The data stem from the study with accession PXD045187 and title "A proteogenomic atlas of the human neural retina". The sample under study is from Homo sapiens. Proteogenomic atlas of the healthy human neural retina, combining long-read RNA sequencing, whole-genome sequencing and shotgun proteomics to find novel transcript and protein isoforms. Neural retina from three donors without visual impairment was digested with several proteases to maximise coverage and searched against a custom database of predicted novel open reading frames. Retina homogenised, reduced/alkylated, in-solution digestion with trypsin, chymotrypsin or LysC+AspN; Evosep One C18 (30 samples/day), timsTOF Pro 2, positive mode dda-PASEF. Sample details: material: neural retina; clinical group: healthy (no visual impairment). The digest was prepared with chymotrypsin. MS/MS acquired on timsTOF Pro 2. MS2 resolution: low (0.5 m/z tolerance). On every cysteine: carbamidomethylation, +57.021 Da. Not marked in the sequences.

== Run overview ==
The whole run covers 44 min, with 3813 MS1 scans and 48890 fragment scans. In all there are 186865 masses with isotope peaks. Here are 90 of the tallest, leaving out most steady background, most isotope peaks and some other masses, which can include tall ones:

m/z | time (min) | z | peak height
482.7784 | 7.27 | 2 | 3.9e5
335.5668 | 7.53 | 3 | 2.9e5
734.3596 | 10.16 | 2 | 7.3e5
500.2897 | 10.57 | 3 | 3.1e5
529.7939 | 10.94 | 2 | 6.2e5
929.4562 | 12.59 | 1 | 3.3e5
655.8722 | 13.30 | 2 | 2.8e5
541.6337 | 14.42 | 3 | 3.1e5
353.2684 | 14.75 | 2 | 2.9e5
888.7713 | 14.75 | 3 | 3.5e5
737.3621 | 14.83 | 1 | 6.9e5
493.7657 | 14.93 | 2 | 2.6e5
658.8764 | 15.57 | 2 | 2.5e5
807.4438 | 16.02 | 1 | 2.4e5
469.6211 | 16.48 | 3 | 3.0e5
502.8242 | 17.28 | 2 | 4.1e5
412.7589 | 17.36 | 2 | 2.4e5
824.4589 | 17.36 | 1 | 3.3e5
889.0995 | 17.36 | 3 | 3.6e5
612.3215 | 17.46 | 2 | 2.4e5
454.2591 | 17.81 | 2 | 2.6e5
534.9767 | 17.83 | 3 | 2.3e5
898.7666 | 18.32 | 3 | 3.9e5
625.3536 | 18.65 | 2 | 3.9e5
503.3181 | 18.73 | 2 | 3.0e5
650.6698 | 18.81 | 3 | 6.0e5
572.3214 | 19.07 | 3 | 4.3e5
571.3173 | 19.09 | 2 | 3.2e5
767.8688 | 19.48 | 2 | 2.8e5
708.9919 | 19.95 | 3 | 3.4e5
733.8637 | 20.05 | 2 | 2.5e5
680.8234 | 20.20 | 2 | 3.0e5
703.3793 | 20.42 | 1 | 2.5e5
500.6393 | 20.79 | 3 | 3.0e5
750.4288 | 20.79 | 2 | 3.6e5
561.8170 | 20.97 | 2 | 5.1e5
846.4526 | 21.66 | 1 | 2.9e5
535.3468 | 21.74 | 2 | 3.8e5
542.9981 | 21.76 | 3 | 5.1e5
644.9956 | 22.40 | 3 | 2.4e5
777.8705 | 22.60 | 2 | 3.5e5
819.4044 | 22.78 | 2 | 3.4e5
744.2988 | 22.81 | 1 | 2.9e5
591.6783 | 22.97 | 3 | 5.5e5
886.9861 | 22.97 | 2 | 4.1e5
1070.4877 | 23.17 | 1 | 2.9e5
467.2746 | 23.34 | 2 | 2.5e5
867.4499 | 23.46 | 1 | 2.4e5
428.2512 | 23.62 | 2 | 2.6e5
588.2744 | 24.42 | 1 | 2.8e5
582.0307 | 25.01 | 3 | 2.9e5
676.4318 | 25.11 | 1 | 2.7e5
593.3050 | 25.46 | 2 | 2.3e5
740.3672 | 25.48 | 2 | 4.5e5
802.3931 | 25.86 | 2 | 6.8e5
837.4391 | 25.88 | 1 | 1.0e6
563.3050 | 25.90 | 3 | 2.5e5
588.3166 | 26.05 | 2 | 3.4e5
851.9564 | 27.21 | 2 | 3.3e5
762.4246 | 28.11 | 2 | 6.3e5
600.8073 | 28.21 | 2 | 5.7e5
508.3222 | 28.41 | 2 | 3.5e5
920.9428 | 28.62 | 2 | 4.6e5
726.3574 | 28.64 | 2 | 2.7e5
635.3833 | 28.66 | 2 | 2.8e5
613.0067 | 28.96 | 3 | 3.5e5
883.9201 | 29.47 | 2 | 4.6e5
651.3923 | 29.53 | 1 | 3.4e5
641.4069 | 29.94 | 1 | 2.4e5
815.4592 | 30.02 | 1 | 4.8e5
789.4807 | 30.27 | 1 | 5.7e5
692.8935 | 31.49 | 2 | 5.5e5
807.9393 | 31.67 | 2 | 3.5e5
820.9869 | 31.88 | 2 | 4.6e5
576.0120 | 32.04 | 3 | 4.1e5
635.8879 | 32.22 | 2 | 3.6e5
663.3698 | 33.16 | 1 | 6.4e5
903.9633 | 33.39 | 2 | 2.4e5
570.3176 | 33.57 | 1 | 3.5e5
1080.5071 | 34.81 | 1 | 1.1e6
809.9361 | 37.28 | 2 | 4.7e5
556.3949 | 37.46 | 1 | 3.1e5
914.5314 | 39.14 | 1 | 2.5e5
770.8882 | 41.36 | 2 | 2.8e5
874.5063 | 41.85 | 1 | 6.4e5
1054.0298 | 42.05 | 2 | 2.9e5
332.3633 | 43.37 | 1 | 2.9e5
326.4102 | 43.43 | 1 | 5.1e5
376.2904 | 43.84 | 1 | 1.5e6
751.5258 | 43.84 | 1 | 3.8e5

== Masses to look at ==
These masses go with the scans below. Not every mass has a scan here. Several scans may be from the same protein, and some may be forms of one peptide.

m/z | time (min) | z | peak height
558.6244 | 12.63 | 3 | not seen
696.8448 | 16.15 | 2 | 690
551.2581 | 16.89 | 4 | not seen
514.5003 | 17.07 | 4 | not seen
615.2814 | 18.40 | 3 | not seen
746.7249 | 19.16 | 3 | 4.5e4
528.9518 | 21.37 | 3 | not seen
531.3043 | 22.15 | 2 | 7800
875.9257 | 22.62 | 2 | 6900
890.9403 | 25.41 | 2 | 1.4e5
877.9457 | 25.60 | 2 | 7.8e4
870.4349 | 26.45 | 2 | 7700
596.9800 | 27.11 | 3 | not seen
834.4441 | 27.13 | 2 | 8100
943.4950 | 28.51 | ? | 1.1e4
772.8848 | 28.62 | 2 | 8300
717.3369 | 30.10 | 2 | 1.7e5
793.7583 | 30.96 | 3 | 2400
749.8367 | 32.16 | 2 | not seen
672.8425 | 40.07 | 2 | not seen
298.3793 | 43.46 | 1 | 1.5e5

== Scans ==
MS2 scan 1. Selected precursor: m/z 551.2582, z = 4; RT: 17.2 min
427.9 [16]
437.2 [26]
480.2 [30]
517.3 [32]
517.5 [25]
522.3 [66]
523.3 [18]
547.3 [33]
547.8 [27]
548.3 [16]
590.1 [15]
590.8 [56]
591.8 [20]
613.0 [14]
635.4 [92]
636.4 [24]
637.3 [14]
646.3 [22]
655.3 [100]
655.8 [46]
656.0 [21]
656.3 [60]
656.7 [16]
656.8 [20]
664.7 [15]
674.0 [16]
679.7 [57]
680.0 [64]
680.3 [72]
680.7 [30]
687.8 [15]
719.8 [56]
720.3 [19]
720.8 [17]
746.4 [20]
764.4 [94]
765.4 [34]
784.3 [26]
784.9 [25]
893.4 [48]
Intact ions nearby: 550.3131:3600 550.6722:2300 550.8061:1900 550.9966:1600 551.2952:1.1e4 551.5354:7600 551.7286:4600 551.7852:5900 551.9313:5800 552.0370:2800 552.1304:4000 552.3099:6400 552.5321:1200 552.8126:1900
Proposed sequence: MARKM(ox)KDTDSEEEIREAF (50%); M(ox)ARKMKDTDSEEEIREAF (50%)
The peaks do not settle the modification site.
Interpreted peaks, assuming the first: y_4 (522.3), y_4 isotope (523.3), b_10^2+ (590.8), y_10^2+ (613.0), y_5 (635.4), y_5 isotope (636.4), b_11-H2O^2+ (646.3), b_11^2+ (655.3), b_17^3+ (680.0), b_12^2+ (719.8), y_6-H2O (746.4), y_6 (764.4), y_6 isotope (765.4), b_13^2+ (784.3), y_7 (893.4)

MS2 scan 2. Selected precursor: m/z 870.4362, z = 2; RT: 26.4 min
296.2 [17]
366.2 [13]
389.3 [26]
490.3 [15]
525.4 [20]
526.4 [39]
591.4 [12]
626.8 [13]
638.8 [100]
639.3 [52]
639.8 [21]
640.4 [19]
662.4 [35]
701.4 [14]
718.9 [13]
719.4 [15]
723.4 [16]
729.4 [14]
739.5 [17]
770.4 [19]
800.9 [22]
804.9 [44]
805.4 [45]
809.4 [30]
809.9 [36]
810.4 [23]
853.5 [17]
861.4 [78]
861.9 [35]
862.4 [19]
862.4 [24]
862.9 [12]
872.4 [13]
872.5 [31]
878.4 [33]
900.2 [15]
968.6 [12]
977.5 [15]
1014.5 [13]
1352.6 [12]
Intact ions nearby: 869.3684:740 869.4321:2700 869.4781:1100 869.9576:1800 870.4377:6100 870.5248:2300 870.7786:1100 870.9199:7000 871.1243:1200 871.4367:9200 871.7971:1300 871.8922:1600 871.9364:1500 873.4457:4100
Proposed sequence: SLFDKDGDGTITTKEL (99%)
Interpreted peaks: y_3 (389.3), y_4 (490.3), y_5 or b_5 (591.4), y_12^2+ (639.3), y_14^2+ (770.4), b_15^2+ (804.9), y_7 (805.4), precursor-H2O^2+ (861.4), y_8 (862.4), b_8 (878.4), y_9 (977.5)

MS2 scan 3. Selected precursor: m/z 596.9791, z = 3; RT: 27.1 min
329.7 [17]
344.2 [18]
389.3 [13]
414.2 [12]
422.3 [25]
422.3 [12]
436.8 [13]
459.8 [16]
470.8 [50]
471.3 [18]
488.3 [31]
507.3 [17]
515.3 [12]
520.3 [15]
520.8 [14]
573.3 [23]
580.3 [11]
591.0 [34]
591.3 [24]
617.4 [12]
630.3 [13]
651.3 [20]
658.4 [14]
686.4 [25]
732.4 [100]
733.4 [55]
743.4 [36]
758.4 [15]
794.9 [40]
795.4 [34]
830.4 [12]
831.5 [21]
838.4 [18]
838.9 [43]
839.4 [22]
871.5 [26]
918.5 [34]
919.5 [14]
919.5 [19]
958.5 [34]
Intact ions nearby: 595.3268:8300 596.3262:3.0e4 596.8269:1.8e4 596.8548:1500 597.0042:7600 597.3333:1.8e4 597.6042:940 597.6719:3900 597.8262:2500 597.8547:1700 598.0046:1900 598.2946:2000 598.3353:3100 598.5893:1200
Proposed sequence: LSSREIGQSVDEVEKL (99%)
Interpreted peaks: y_3 (389.3), y_8^2+ (459.8), b_9-H2O^2+ (470.8), y_4 (488.3), b_10-H2O^2+ (520.3), b_5 (573.3), precursor-H2O^3+ (591.0), y_5 (617.4), b_12^2+ (651.3), a_6 (658.4), b_6 (686.4), y_6 (732.4), y_6 isotope (733.4), b_7 (743.4), y_14^2+ (794.9), y_7 (831.5), y_15^2+ (838.4), b_8 (871.5), y_8 (918.5), y_8 isotope (919.5), b_9 (958.5)

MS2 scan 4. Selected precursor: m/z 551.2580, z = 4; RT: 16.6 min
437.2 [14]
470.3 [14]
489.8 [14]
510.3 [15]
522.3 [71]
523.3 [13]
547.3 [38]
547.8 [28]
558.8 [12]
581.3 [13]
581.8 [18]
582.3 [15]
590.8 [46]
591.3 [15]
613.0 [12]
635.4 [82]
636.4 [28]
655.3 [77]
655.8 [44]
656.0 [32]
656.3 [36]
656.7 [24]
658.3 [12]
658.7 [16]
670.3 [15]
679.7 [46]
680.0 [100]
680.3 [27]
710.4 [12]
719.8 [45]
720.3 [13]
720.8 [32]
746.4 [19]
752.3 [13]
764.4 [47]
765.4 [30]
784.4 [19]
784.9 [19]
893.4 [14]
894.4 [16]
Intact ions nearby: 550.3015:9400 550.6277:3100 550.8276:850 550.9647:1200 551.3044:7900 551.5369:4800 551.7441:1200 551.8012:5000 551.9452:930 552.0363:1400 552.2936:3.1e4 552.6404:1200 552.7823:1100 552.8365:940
Proposed sequence: MARKM(ox)KDTDSEEEIREAF (55%); M(ox)ARKMKDTDSEEEIREAF (45%)
The peaks do not settle the modification site.
Interpreted peaks, assuming the first: b_4-NH3 (470.3), b_8^2+ (489.8), y_4 (522.3), y_4 isotope (523.3), b_10^2+ (590.8), y_10^2+ (613.0), y_5 (635.4), y_5 isotope (636.4), b_11^2+ (655.3), b_17^3+ (680.0), b_12^2+ (719.8), y_6-H2O (746.4), y_6 (764.4), y_6 isotope (765.4), b_13^2+ (784.4), y_7 (893.4)

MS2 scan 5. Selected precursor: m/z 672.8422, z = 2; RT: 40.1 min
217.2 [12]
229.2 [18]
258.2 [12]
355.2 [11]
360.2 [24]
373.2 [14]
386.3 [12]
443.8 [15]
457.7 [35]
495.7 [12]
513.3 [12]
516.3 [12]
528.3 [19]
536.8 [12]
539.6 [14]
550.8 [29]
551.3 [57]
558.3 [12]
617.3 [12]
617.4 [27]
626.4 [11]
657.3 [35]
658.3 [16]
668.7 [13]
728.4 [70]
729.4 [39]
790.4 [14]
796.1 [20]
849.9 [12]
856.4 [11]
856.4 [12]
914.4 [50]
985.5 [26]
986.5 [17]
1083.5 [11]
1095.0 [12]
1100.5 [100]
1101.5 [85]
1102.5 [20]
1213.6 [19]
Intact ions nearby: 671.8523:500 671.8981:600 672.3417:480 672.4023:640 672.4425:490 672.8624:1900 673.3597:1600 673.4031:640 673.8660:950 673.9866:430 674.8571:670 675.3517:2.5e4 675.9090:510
Proposed sequence: KDGLNEAWADLL (99%)
Interpreted peaks: y_3 (360.2), a_4 (386.3), b_8^2+ (457.7), b_5 (528.3), b_10^2+ (550.8), y_5 (617.4), b_6 (657.3), b_6 isotope (658.3), b_7 (728.4), b_7 isotope (729.4), b_8 (914.4), b_9 (985.5), b_9 isotope (986.5), b_10-NH3 (1083.5), b_10 (1100.5), b_11 (1213.6)

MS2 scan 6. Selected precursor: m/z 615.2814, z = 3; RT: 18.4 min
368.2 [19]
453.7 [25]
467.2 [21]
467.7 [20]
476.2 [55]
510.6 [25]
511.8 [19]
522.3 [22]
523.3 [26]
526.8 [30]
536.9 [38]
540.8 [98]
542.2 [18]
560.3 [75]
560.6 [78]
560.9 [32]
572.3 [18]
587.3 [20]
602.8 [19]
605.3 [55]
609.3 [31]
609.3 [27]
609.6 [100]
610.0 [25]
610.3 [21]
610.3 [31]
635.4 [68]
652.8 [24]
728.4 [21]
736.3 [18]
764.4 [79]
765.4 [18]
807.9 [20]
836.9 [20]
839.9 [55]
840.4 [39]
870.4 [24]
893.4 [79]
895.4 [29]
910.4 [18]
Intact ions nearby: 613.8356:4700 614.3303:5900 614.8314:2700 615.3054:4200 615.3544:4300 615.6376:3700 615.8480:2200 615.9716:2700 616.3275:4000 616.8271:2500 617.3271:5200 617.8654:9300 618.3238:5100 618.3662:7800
Proposed sequence: KM(ox)KDTDSEEEIREAF (99%)
Interpreted peaks: b_6^2+ (368.2), b_8-H2O^2+ (467.2), b_8^2+ (476.2), y_4 (522.3), b_13^3+ (536.9), b_9^2+ (540.8), b_14^3+ (560.6), b_10^2+ (605.3), precursor-H2O^3+ (609.6), y_5 (635.4), b_11-H2O^2+ (652.8), y_6 (764.4), y_6 isotope (765.4), b_14^2+ (839.9), y_7 (893.4)

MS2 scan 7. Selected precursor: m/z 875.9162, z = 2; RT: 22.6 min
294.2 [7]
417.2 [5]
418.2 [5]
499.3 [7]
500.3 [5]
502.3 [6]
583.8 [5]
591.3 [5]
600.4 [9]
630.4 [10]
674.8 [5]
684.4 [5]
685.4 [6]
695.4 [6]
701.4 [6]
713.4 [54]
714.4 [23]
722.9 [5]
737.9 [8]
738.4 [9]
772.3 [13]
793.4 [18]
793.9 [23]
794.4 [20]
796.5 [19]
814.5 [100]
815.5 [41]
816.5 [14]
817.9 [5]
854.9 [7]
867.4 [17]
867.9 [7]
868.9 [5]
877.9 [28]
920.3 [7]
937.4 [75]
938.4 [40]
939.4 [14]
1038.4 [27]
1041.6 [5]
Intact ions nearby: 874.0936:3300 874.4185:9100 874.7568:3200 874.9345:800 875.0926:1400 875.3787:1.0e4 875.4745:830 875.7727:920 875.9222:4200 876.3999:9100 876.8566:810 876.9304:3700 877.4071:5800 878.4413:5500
Proposed sequence: IAKADTLTPEECQQF (90%)
Interpreted peaks: y_2 (294.2), b_5 (499.3), b_6 (600.4), a_7 (685.4), b_7-H2O (695.4), b_7 (713.4), b_7 isotope (714.4), b_14^2+ (793.4), b_8-H2O (796.5), b_8 (814.5), b_8 isotope (815.5), y_7-NH3 (920.3), y_7 (937.4), y_7 isotope (938.4), y_8 (1038.4)

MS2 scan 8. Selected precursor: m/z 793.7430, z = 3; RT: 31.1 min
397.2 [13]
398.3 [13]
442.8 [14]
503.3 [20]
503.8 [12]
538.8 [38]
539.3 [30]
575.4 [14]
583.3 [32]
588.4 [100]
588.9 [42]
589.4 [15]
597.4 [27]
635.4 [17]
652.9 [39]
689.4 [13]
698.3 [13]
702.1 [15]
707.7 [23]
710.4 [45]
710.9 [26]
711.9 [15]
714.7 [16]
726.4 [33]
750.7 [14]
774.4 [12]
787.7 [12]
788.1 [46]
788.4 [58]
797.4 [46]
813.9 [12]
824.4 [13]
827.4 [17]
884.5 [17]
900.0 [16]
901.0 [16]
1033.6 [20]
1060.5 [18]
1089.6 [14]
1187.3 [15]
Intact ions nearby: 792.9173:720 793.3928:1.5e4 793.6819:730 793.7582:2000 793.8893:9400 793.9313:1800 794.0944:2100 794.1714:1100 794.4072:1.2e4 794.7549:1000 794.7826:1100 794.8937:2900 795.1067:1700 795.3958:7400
Proposed sequence: KKHQILEQAVEDYAETVHQL (99%)
Interpreted peaks: y_3 (397.2), b_8^2+ (503.3), b_9^2+ (538.8), b_10^2+ (588.4), y_5 (597.4), b_5 (635.4), b_18^3+ (707.7), b_12^2+ (710.4), y_6 (726.4), precursor-H2O^3+ (788.1), y_7 (797.4), b_14^2+ (827.4), b_18^2+ (1060.5)

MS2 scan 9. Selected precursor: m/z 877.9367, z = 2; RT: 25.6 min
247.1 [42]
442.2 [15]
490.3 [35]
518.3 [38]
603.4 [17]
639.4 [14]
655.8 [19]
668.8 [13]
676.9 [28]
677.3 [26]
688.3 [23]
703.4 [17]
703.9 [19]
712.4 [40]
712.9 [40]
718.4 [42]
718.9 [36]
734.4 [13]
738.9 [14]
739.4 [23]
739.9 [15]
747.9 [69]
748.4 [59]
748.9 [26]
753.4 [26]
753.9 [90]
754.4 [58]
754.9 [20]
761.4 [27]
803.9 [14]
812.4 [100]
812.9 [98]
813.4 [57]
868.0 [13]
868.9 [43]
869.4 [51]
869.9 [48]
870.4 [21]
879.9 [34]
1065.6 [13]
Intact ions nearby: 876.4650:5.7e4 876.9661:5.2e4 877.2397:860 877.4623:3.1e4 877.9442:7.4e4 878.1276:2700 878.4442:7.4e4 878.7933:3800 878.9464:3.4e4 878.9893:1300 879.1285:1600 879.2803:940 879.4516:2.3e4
Proposed sequence: RVFDKDGNGYISAAEL (99%)
Interpreted peaks: y_5 (490.3), b_4 (518.3), y_6 (603.4), y_13^2+ or b_12^2+ (676.9), b_13^2+ (712.4), b_14^2+ (747.9), b_6 (761.4), b_15^2+ (812.4), precursor-H2O^2+ (868.9)

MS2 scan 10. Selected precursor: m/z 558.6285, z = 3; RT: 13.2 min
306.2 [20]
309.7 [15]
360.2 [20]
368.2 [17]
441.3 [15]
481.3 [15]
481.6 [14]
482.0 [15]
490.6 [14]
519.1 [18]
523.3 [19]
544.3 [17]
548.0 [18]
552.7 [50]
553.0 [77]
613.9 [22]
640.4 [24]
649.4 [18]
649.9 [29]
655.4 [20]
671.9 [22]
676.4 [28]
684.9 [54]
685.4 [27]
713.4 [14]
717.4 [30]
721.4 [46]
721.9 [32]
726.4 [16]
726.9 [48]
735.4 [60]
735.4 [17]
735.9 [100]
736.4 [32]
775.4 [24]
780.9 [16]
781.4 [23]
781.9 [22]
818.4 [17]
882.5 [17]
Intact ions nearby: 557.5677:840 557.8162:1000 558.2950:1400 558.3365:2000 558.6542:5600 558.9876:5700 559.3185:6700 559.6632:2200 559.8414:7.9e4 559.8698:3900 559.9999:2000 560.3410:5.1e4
Proposed sequence: IKRHEAFEKSAATW (99%)
Interpreted peaks: y_2 (306.2), b_6^2+ (368.2), precursor-H2O^3+ (553.0), b_10^2+ (613.9), b_11-H2O^2+ (640.4), b_11^2+ (649.4), b_12^2+ (684.9), b_6 or b_13^2+ (735.4), y_13^2+ (780.9), b_7 (882.5)

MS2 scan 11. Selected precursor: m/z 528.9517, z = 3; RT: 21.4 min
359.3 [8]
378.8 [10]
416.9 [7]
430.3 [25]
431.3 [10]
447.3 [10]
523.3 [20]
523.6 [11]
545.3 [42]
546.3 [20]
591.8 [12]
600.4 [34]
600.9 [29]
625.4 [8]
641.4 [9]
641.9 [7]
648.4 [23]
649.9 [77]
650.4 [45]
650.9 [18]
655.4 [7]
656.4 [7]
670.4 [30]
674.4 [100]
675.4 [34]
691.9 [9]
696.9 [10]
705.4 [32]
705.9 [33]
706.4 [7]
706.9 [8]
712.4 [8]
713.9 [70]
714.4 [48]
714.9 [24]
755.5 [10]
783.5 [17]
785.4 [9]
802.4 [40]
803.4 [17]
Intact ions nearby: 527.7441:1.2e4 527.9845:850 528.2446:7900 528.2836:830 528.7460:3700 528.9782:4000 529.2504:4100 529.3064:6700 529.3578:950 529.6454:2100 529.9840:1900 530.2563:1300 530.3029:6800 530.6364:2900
Proposed sequence: GTQVRQLQEDAARL (99%)
Interpreted peaks: y_3 (359.3), y_4 (430.3), b_8-H2O^2+ (447.3), precursor-H2O^3+ (523.3), y_5 (545.3), y_5 isotope (546.3), y_10^2+ (600.4), y_6-H2O (656.4), b_6 (670.4), y_6 (674.4), y_6 isotope (675.4), y_12^2+ (713.9), y_13-H2O^2+ or a_7 (755.5), b_7 (783.5), y_7-NH3 (785.4), y_7 (802.4), y_7 isotope (803.4)

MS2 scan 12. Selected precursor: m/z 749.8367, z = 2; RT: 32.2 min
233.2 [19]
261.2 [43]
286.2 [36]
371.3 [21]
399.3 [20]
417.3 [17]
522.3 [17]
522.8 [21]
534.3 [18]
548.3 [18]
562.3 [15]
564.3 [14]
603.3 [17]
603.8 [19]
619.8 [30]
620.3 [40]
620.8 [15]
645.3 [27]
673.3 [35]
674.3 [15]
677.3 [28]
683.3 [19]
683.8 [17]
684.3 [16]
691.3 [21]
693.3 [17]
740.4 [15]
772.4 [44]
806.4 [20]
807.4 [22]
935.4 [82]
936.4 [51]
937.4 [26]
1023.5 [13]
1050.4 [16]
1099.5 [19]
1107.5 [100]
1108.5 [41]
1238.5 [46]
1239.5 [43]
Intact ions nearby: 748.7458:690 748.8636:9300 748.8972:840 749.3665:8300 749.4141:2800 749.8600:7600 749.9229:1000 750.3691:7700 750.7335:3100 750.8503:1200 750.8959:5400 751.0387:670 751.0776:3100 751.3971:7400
Proposed sequence: LFMGDYVDRGYY (99%)
Interpreted peaks: a_2 (233.2), b_2 (261.2), b_5 (564.3), y_10^2+ (619.8), y_5 (673.3), y_5 isotope (674.3), y_11^2+ (693.3), y_6 (772.4), y_7 (935.4), y_7 isotope (936.4), y_8 (1050.4), y_9 (1107.5), y_9 isotope (1108.5), y_10 (1238.5), y_10 isotope (1239.5)

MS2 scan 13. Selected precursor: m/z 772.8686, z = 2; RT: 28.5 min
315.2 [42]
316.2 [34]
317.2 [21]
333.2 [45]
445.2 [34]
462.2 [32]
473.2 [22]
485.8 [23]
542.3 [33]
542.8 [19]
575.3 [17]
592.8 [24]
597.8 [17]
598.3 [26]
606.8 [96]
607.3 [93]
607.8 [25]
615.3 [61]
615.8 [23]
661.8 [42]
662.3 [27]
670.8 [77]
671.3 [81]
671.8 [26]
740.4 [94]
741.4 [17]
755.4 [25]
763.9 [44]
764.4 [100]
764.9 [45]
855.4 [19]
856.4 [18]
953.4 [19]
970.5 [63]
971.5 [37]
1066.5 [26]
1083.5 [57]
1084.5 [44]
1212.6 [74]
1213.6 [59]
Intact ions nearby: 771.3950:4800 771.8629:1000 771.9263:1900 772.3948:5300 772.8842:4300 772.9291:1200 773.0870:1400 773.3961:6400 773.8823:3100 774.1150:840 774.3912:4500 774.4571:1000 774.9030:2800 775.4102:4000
Proposed sequence: QLNREVDDLEQW (99%)
Interpreted peaks: y_2-H2O (315.2), y_2 (333.2), y_3 (462.2), b_8^2+ (485.8), b_9^2+ (542.3), y_4 (575.3), b_10^2+ (606.8), b_11^2+ (670.8), b_6 (740.4), b_6 isotope (741.4), precursor-H2O^2+ (763.9), b_7 (855.4), b_8-NH3 (953.4), b_8 (970.5), b_8 isotope (971.5), b_9-NH3 (1066.5), b_9 (1083.5), b_9 isotope (1084.5), b_10 (1212.6), b_10 isotope (1213.6)

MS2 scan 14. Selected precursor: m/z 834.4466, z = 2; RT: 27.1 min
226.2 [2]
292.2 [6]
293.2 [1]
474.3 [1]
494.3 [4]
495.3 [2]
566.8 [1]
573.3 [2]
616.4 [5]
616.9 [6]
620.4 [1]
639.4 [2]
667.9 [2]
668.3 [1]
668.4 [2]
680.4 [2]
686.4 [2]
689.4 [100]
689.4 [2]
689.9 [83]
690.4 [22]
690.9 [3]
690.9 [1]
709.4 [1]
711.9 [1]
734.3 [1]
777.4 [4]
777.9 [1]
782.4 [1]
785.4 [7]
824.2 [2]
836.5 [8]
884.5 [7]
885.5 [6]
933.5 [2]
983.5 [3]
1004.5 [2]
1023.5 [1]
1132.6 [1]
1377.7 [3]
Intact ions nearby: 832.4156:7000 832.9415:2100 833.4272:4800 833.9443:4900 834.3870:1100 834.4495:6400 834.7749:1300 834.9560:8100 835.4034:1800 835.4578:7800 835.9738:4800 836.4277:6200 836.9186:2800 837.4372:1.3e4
Proposed sequence: unidentified

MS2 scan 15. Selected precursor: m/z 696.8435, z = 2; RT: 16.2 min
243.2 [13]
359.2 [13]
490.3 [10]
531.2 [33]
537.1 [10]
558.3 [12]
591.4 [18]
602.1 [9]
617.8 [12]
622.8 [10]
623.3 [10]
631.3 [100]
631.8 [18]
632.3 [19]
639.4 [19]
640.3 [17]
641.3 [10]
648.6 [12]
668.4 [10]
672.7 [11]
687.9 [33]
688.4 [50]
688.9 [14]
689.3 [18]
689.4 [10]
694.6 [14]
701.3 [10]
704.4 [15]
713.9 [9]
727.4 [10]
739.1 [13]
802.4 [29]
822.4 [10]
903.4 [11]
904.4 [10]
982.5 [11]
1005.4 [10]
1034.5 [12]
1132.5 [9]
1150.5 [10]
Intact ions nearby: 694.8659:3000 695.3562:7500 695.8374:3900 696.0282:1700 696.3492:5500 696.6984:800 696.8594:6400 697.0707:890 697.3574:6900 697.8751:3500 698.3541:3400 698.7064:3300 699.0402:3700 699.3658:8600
Compared with scan 2, this peptide measures about 347.19 Da lighter. Shared peaks include that scan's y_4 and y_12^2+. Moved by the same mass, divided by the ion's charge: that scan's b_8 to 531.2 (b_5 here), b_15^2+ to 631.3 (b_12^2+ here).
Proposed sequence: DKDGDGTITTKEL (99%)
Interpreted peaks: y_2-H2O (243.2), b_3 (359.2), y_4 (490.3), b_5 (531.2), y_5 (591.4), b_12^2+ (631.3), y_12^2+ (639.4), precursor-H2O^2+ (687.9), y_6 (704.4), b_8 (802.4), b_9 (903.4), y_10 (1034.5), b_11 (1132.5)

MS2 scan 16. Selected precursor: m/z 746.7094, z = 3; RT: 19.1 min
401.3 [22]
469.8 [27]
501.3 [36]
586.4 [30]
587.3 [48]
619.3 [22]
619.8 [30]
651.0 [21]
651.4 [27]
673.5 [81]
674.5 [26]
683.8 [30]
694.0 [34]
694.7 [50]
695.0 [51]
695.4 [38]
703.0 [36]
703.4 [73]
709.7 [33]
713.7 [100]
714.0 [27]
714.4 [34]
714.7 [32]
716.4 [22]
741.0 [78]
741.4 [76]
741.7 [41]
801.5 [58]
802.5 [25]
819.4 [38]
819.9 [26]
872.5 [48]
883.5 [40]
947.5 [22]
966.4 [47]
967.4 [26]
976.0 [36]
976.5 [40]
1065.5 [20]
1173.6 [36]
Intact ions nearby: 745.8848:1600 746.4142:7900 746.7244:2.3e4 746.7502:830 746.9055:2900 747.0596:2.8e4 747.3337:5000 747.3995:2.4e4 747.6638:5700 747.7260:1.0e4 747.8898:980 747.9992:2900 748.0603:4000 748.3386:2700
Proposed sequence: VGMGQKDSYVGDEAQSKRGIL (90%)
Interpreted peaks: y_7^2+ (401.3), y_9^2+ (501.3), y_5 (586.4), y_11^2+ (587.3), b_12^2+ (619.3), y_18^3+ (651.4), y_6 (673.5), y_6 isotope (674.5), b_13^2+ (683.8), y_19^3+ (695.0), b_20^3+ (703.4), y_20^3+ (713.7), b_7 (716.4), precursor-H2O^3+ (741.0), y_7 (801.5), y_7 isotope (802.5), y_15^2+ (819.4), y_8 (872.5), y_16^2+ (883.5), y_17^2+ (947.5), b_9 (966.4), b_9 isotope (967.4), y_18^2+ (976.5), b_10 (1065.5), y_11 (1173.6)

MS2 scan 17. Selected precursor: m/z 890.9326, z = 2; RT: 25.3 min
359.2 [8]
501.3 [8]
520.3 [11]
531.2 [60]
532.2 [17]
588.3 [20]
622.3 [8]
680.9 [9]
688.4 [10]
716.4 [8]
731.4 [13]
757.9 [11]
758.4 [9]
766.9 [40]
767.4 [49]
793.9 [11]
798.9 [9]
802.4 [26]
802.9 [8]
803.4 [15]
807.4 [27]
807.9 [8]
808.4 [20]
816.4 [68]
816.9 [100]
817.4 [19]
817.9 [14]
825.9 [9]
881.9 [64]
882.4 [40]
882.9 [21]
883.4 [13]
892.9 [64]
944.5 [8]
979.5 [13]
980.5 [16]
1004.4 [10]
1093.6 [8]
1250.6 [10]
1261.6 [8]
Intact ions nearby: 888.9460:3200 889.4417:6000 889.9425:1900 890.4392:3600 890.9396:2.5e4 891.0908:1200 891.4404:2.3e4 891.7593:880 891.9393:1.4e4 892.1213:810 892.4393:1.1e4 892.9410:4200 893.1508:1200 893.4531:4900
Against scan 15, the neutral mass is about 388.18 Da heavier. Shared peaks include scan 15's b_3, b_5 and b_8. Shifted by that mass: that scan's y_5 to 979.5 (y_9 here).
Proposed sequence: DKDGDGTITTKELGTVM (99%)
Interpreted peaks: b_3 (359.2), y_5 (520.3), b_5 (531.2), b_5 isotope (532.2), b_6 (588.3), b_12-H2O^2+ (622.3), b_14^2+ (716.4), b_15^2+ (766.9), b_8 (802.4), b_16^2+ (816.4), precursor-H2O^2+ (881.9), y_9 (979.5), b_10 (1004.4), y_12 (1250.6), b_12 (1261.6)

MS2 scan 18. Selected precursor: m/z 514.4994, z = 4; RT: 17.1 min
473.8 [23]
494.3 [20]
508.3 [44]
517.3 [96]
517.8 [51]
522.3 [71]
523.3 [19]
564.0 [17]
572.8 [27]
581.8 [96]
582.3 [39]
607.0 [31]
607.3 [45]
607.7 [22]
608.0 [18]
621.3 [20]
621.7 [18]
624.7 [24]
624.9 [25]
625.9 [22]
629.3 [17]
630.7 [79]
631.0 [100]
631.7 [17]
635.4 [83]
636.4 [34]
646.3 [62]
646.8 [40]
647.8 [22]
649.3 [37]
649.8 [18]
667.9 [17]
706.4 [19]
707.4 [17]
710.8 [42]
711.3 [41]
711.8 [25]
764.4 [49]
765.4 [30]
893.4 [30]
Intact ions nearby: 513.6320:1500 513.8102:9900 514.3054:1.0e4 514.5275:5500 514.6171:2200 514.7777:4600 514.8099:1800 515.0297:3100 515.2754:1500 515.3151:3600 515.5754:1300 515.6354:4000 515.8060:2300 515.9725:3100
Compared with scan 6, the neutral mass is about 211.15 Da heavier. The peaks in common include scan 6's y_4, y_5, y_6 and y_7. Shifted by that mass, divided by the ion's charge: that scan's b_6^2+ to 473.8 (b_8^2+ here), b_8^2+ to 581.8 (b_10^2+ here), b_9^2+ to 646.3 (b_11^2+ here), b_10^2+ to 710.8 (b_12^2+ here), b_13^3+ to 607.3 (b_15^3+ here).
Proposed sequence: ARKMKDTDSEEEIREAF (99%)
Interpreted peaks: b_8^2+ (473.8), b_9^2+ (517.3), y_4 (522.3), y_4 isotope (523.3), b_10-H2O^2+ (572.8), b_10^2+ (581.8), b_15^3+ (607.3), b_16^3+ (631.0), y_5 (635.4), y_5 isotope (636.4), b_11^2+ (646.3), b_12^2+ (710.8), y_6 (764.4), y_6 isotope (765.4), y_7 (893.4)

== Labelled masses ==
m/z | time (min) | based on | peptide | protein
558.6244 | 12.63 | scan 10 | IKRHEAFEKSAATW | SPTBN1
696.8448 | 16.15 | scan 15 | DKDGDGTITTKEL | CALM1
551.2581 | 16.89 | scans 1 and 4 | MARKM(ox)KDTDSEEEIREAF (site uncertain) | CALM1
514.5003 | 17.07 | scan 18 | ARKMKDTDSEEEIREAF | CALM1
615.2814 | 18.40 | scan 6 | KM(ox)KDTDSEEEIREAF | CALM1
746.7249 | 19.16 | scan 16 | VGMGQKDSYVGDEAQSKRGIL | -
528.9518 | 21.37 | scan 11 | GTQVRQLQEDAARL | SPTBN1
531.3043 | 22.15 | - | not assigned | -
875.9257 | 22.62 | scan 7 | IAKADTLTPEECQQF | SEPTIN7
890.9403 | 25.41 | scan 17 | DKDGDGTITTKELGTVM | CALM1
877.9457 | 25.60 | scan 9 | RVFDKDGNGYISAAEL | CALM1
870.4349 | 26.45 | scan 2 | SLFDKDGDGTITTKEL | CALM1
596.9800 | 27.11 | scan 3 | LSSREIGQSVDEVEKL | SPTBN1
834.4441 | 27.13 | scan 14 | not assigned | -
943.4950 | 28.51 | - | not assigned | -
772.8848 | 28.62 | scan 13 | QLNREVDDLEQW | SPTBN1
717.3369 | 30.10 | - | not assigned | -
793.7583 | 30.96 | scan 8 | KKHQILEQAVEDYAETVHQL | SPTBN1
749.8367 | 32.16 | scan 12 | LFMGDYVDRGYY | PPP2CA (or a close relative)
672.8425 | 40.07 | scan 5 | KDGLNEAWADLL | SPTBN1
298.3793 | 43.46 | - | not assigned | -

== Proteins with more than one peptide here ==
- Scans 1, 2, 4, 6, 9, 15, 17 and 18: 7 peptides of Calmodulin-1 (CALM1, P0DP23). These scans cover residues 18-37 and 73-106 of its 149 residues.
- Scans 3, 5, 8, 10, 11 and 13: 6 peptides of Spectrin beta chain, non-erythrocytic 1 (SPTBN1, Q01082). These scans cover residues 1632-1651, 1702-1713, 1780-1791, 1857-1870 and 2040-2069 of its 2364 residues.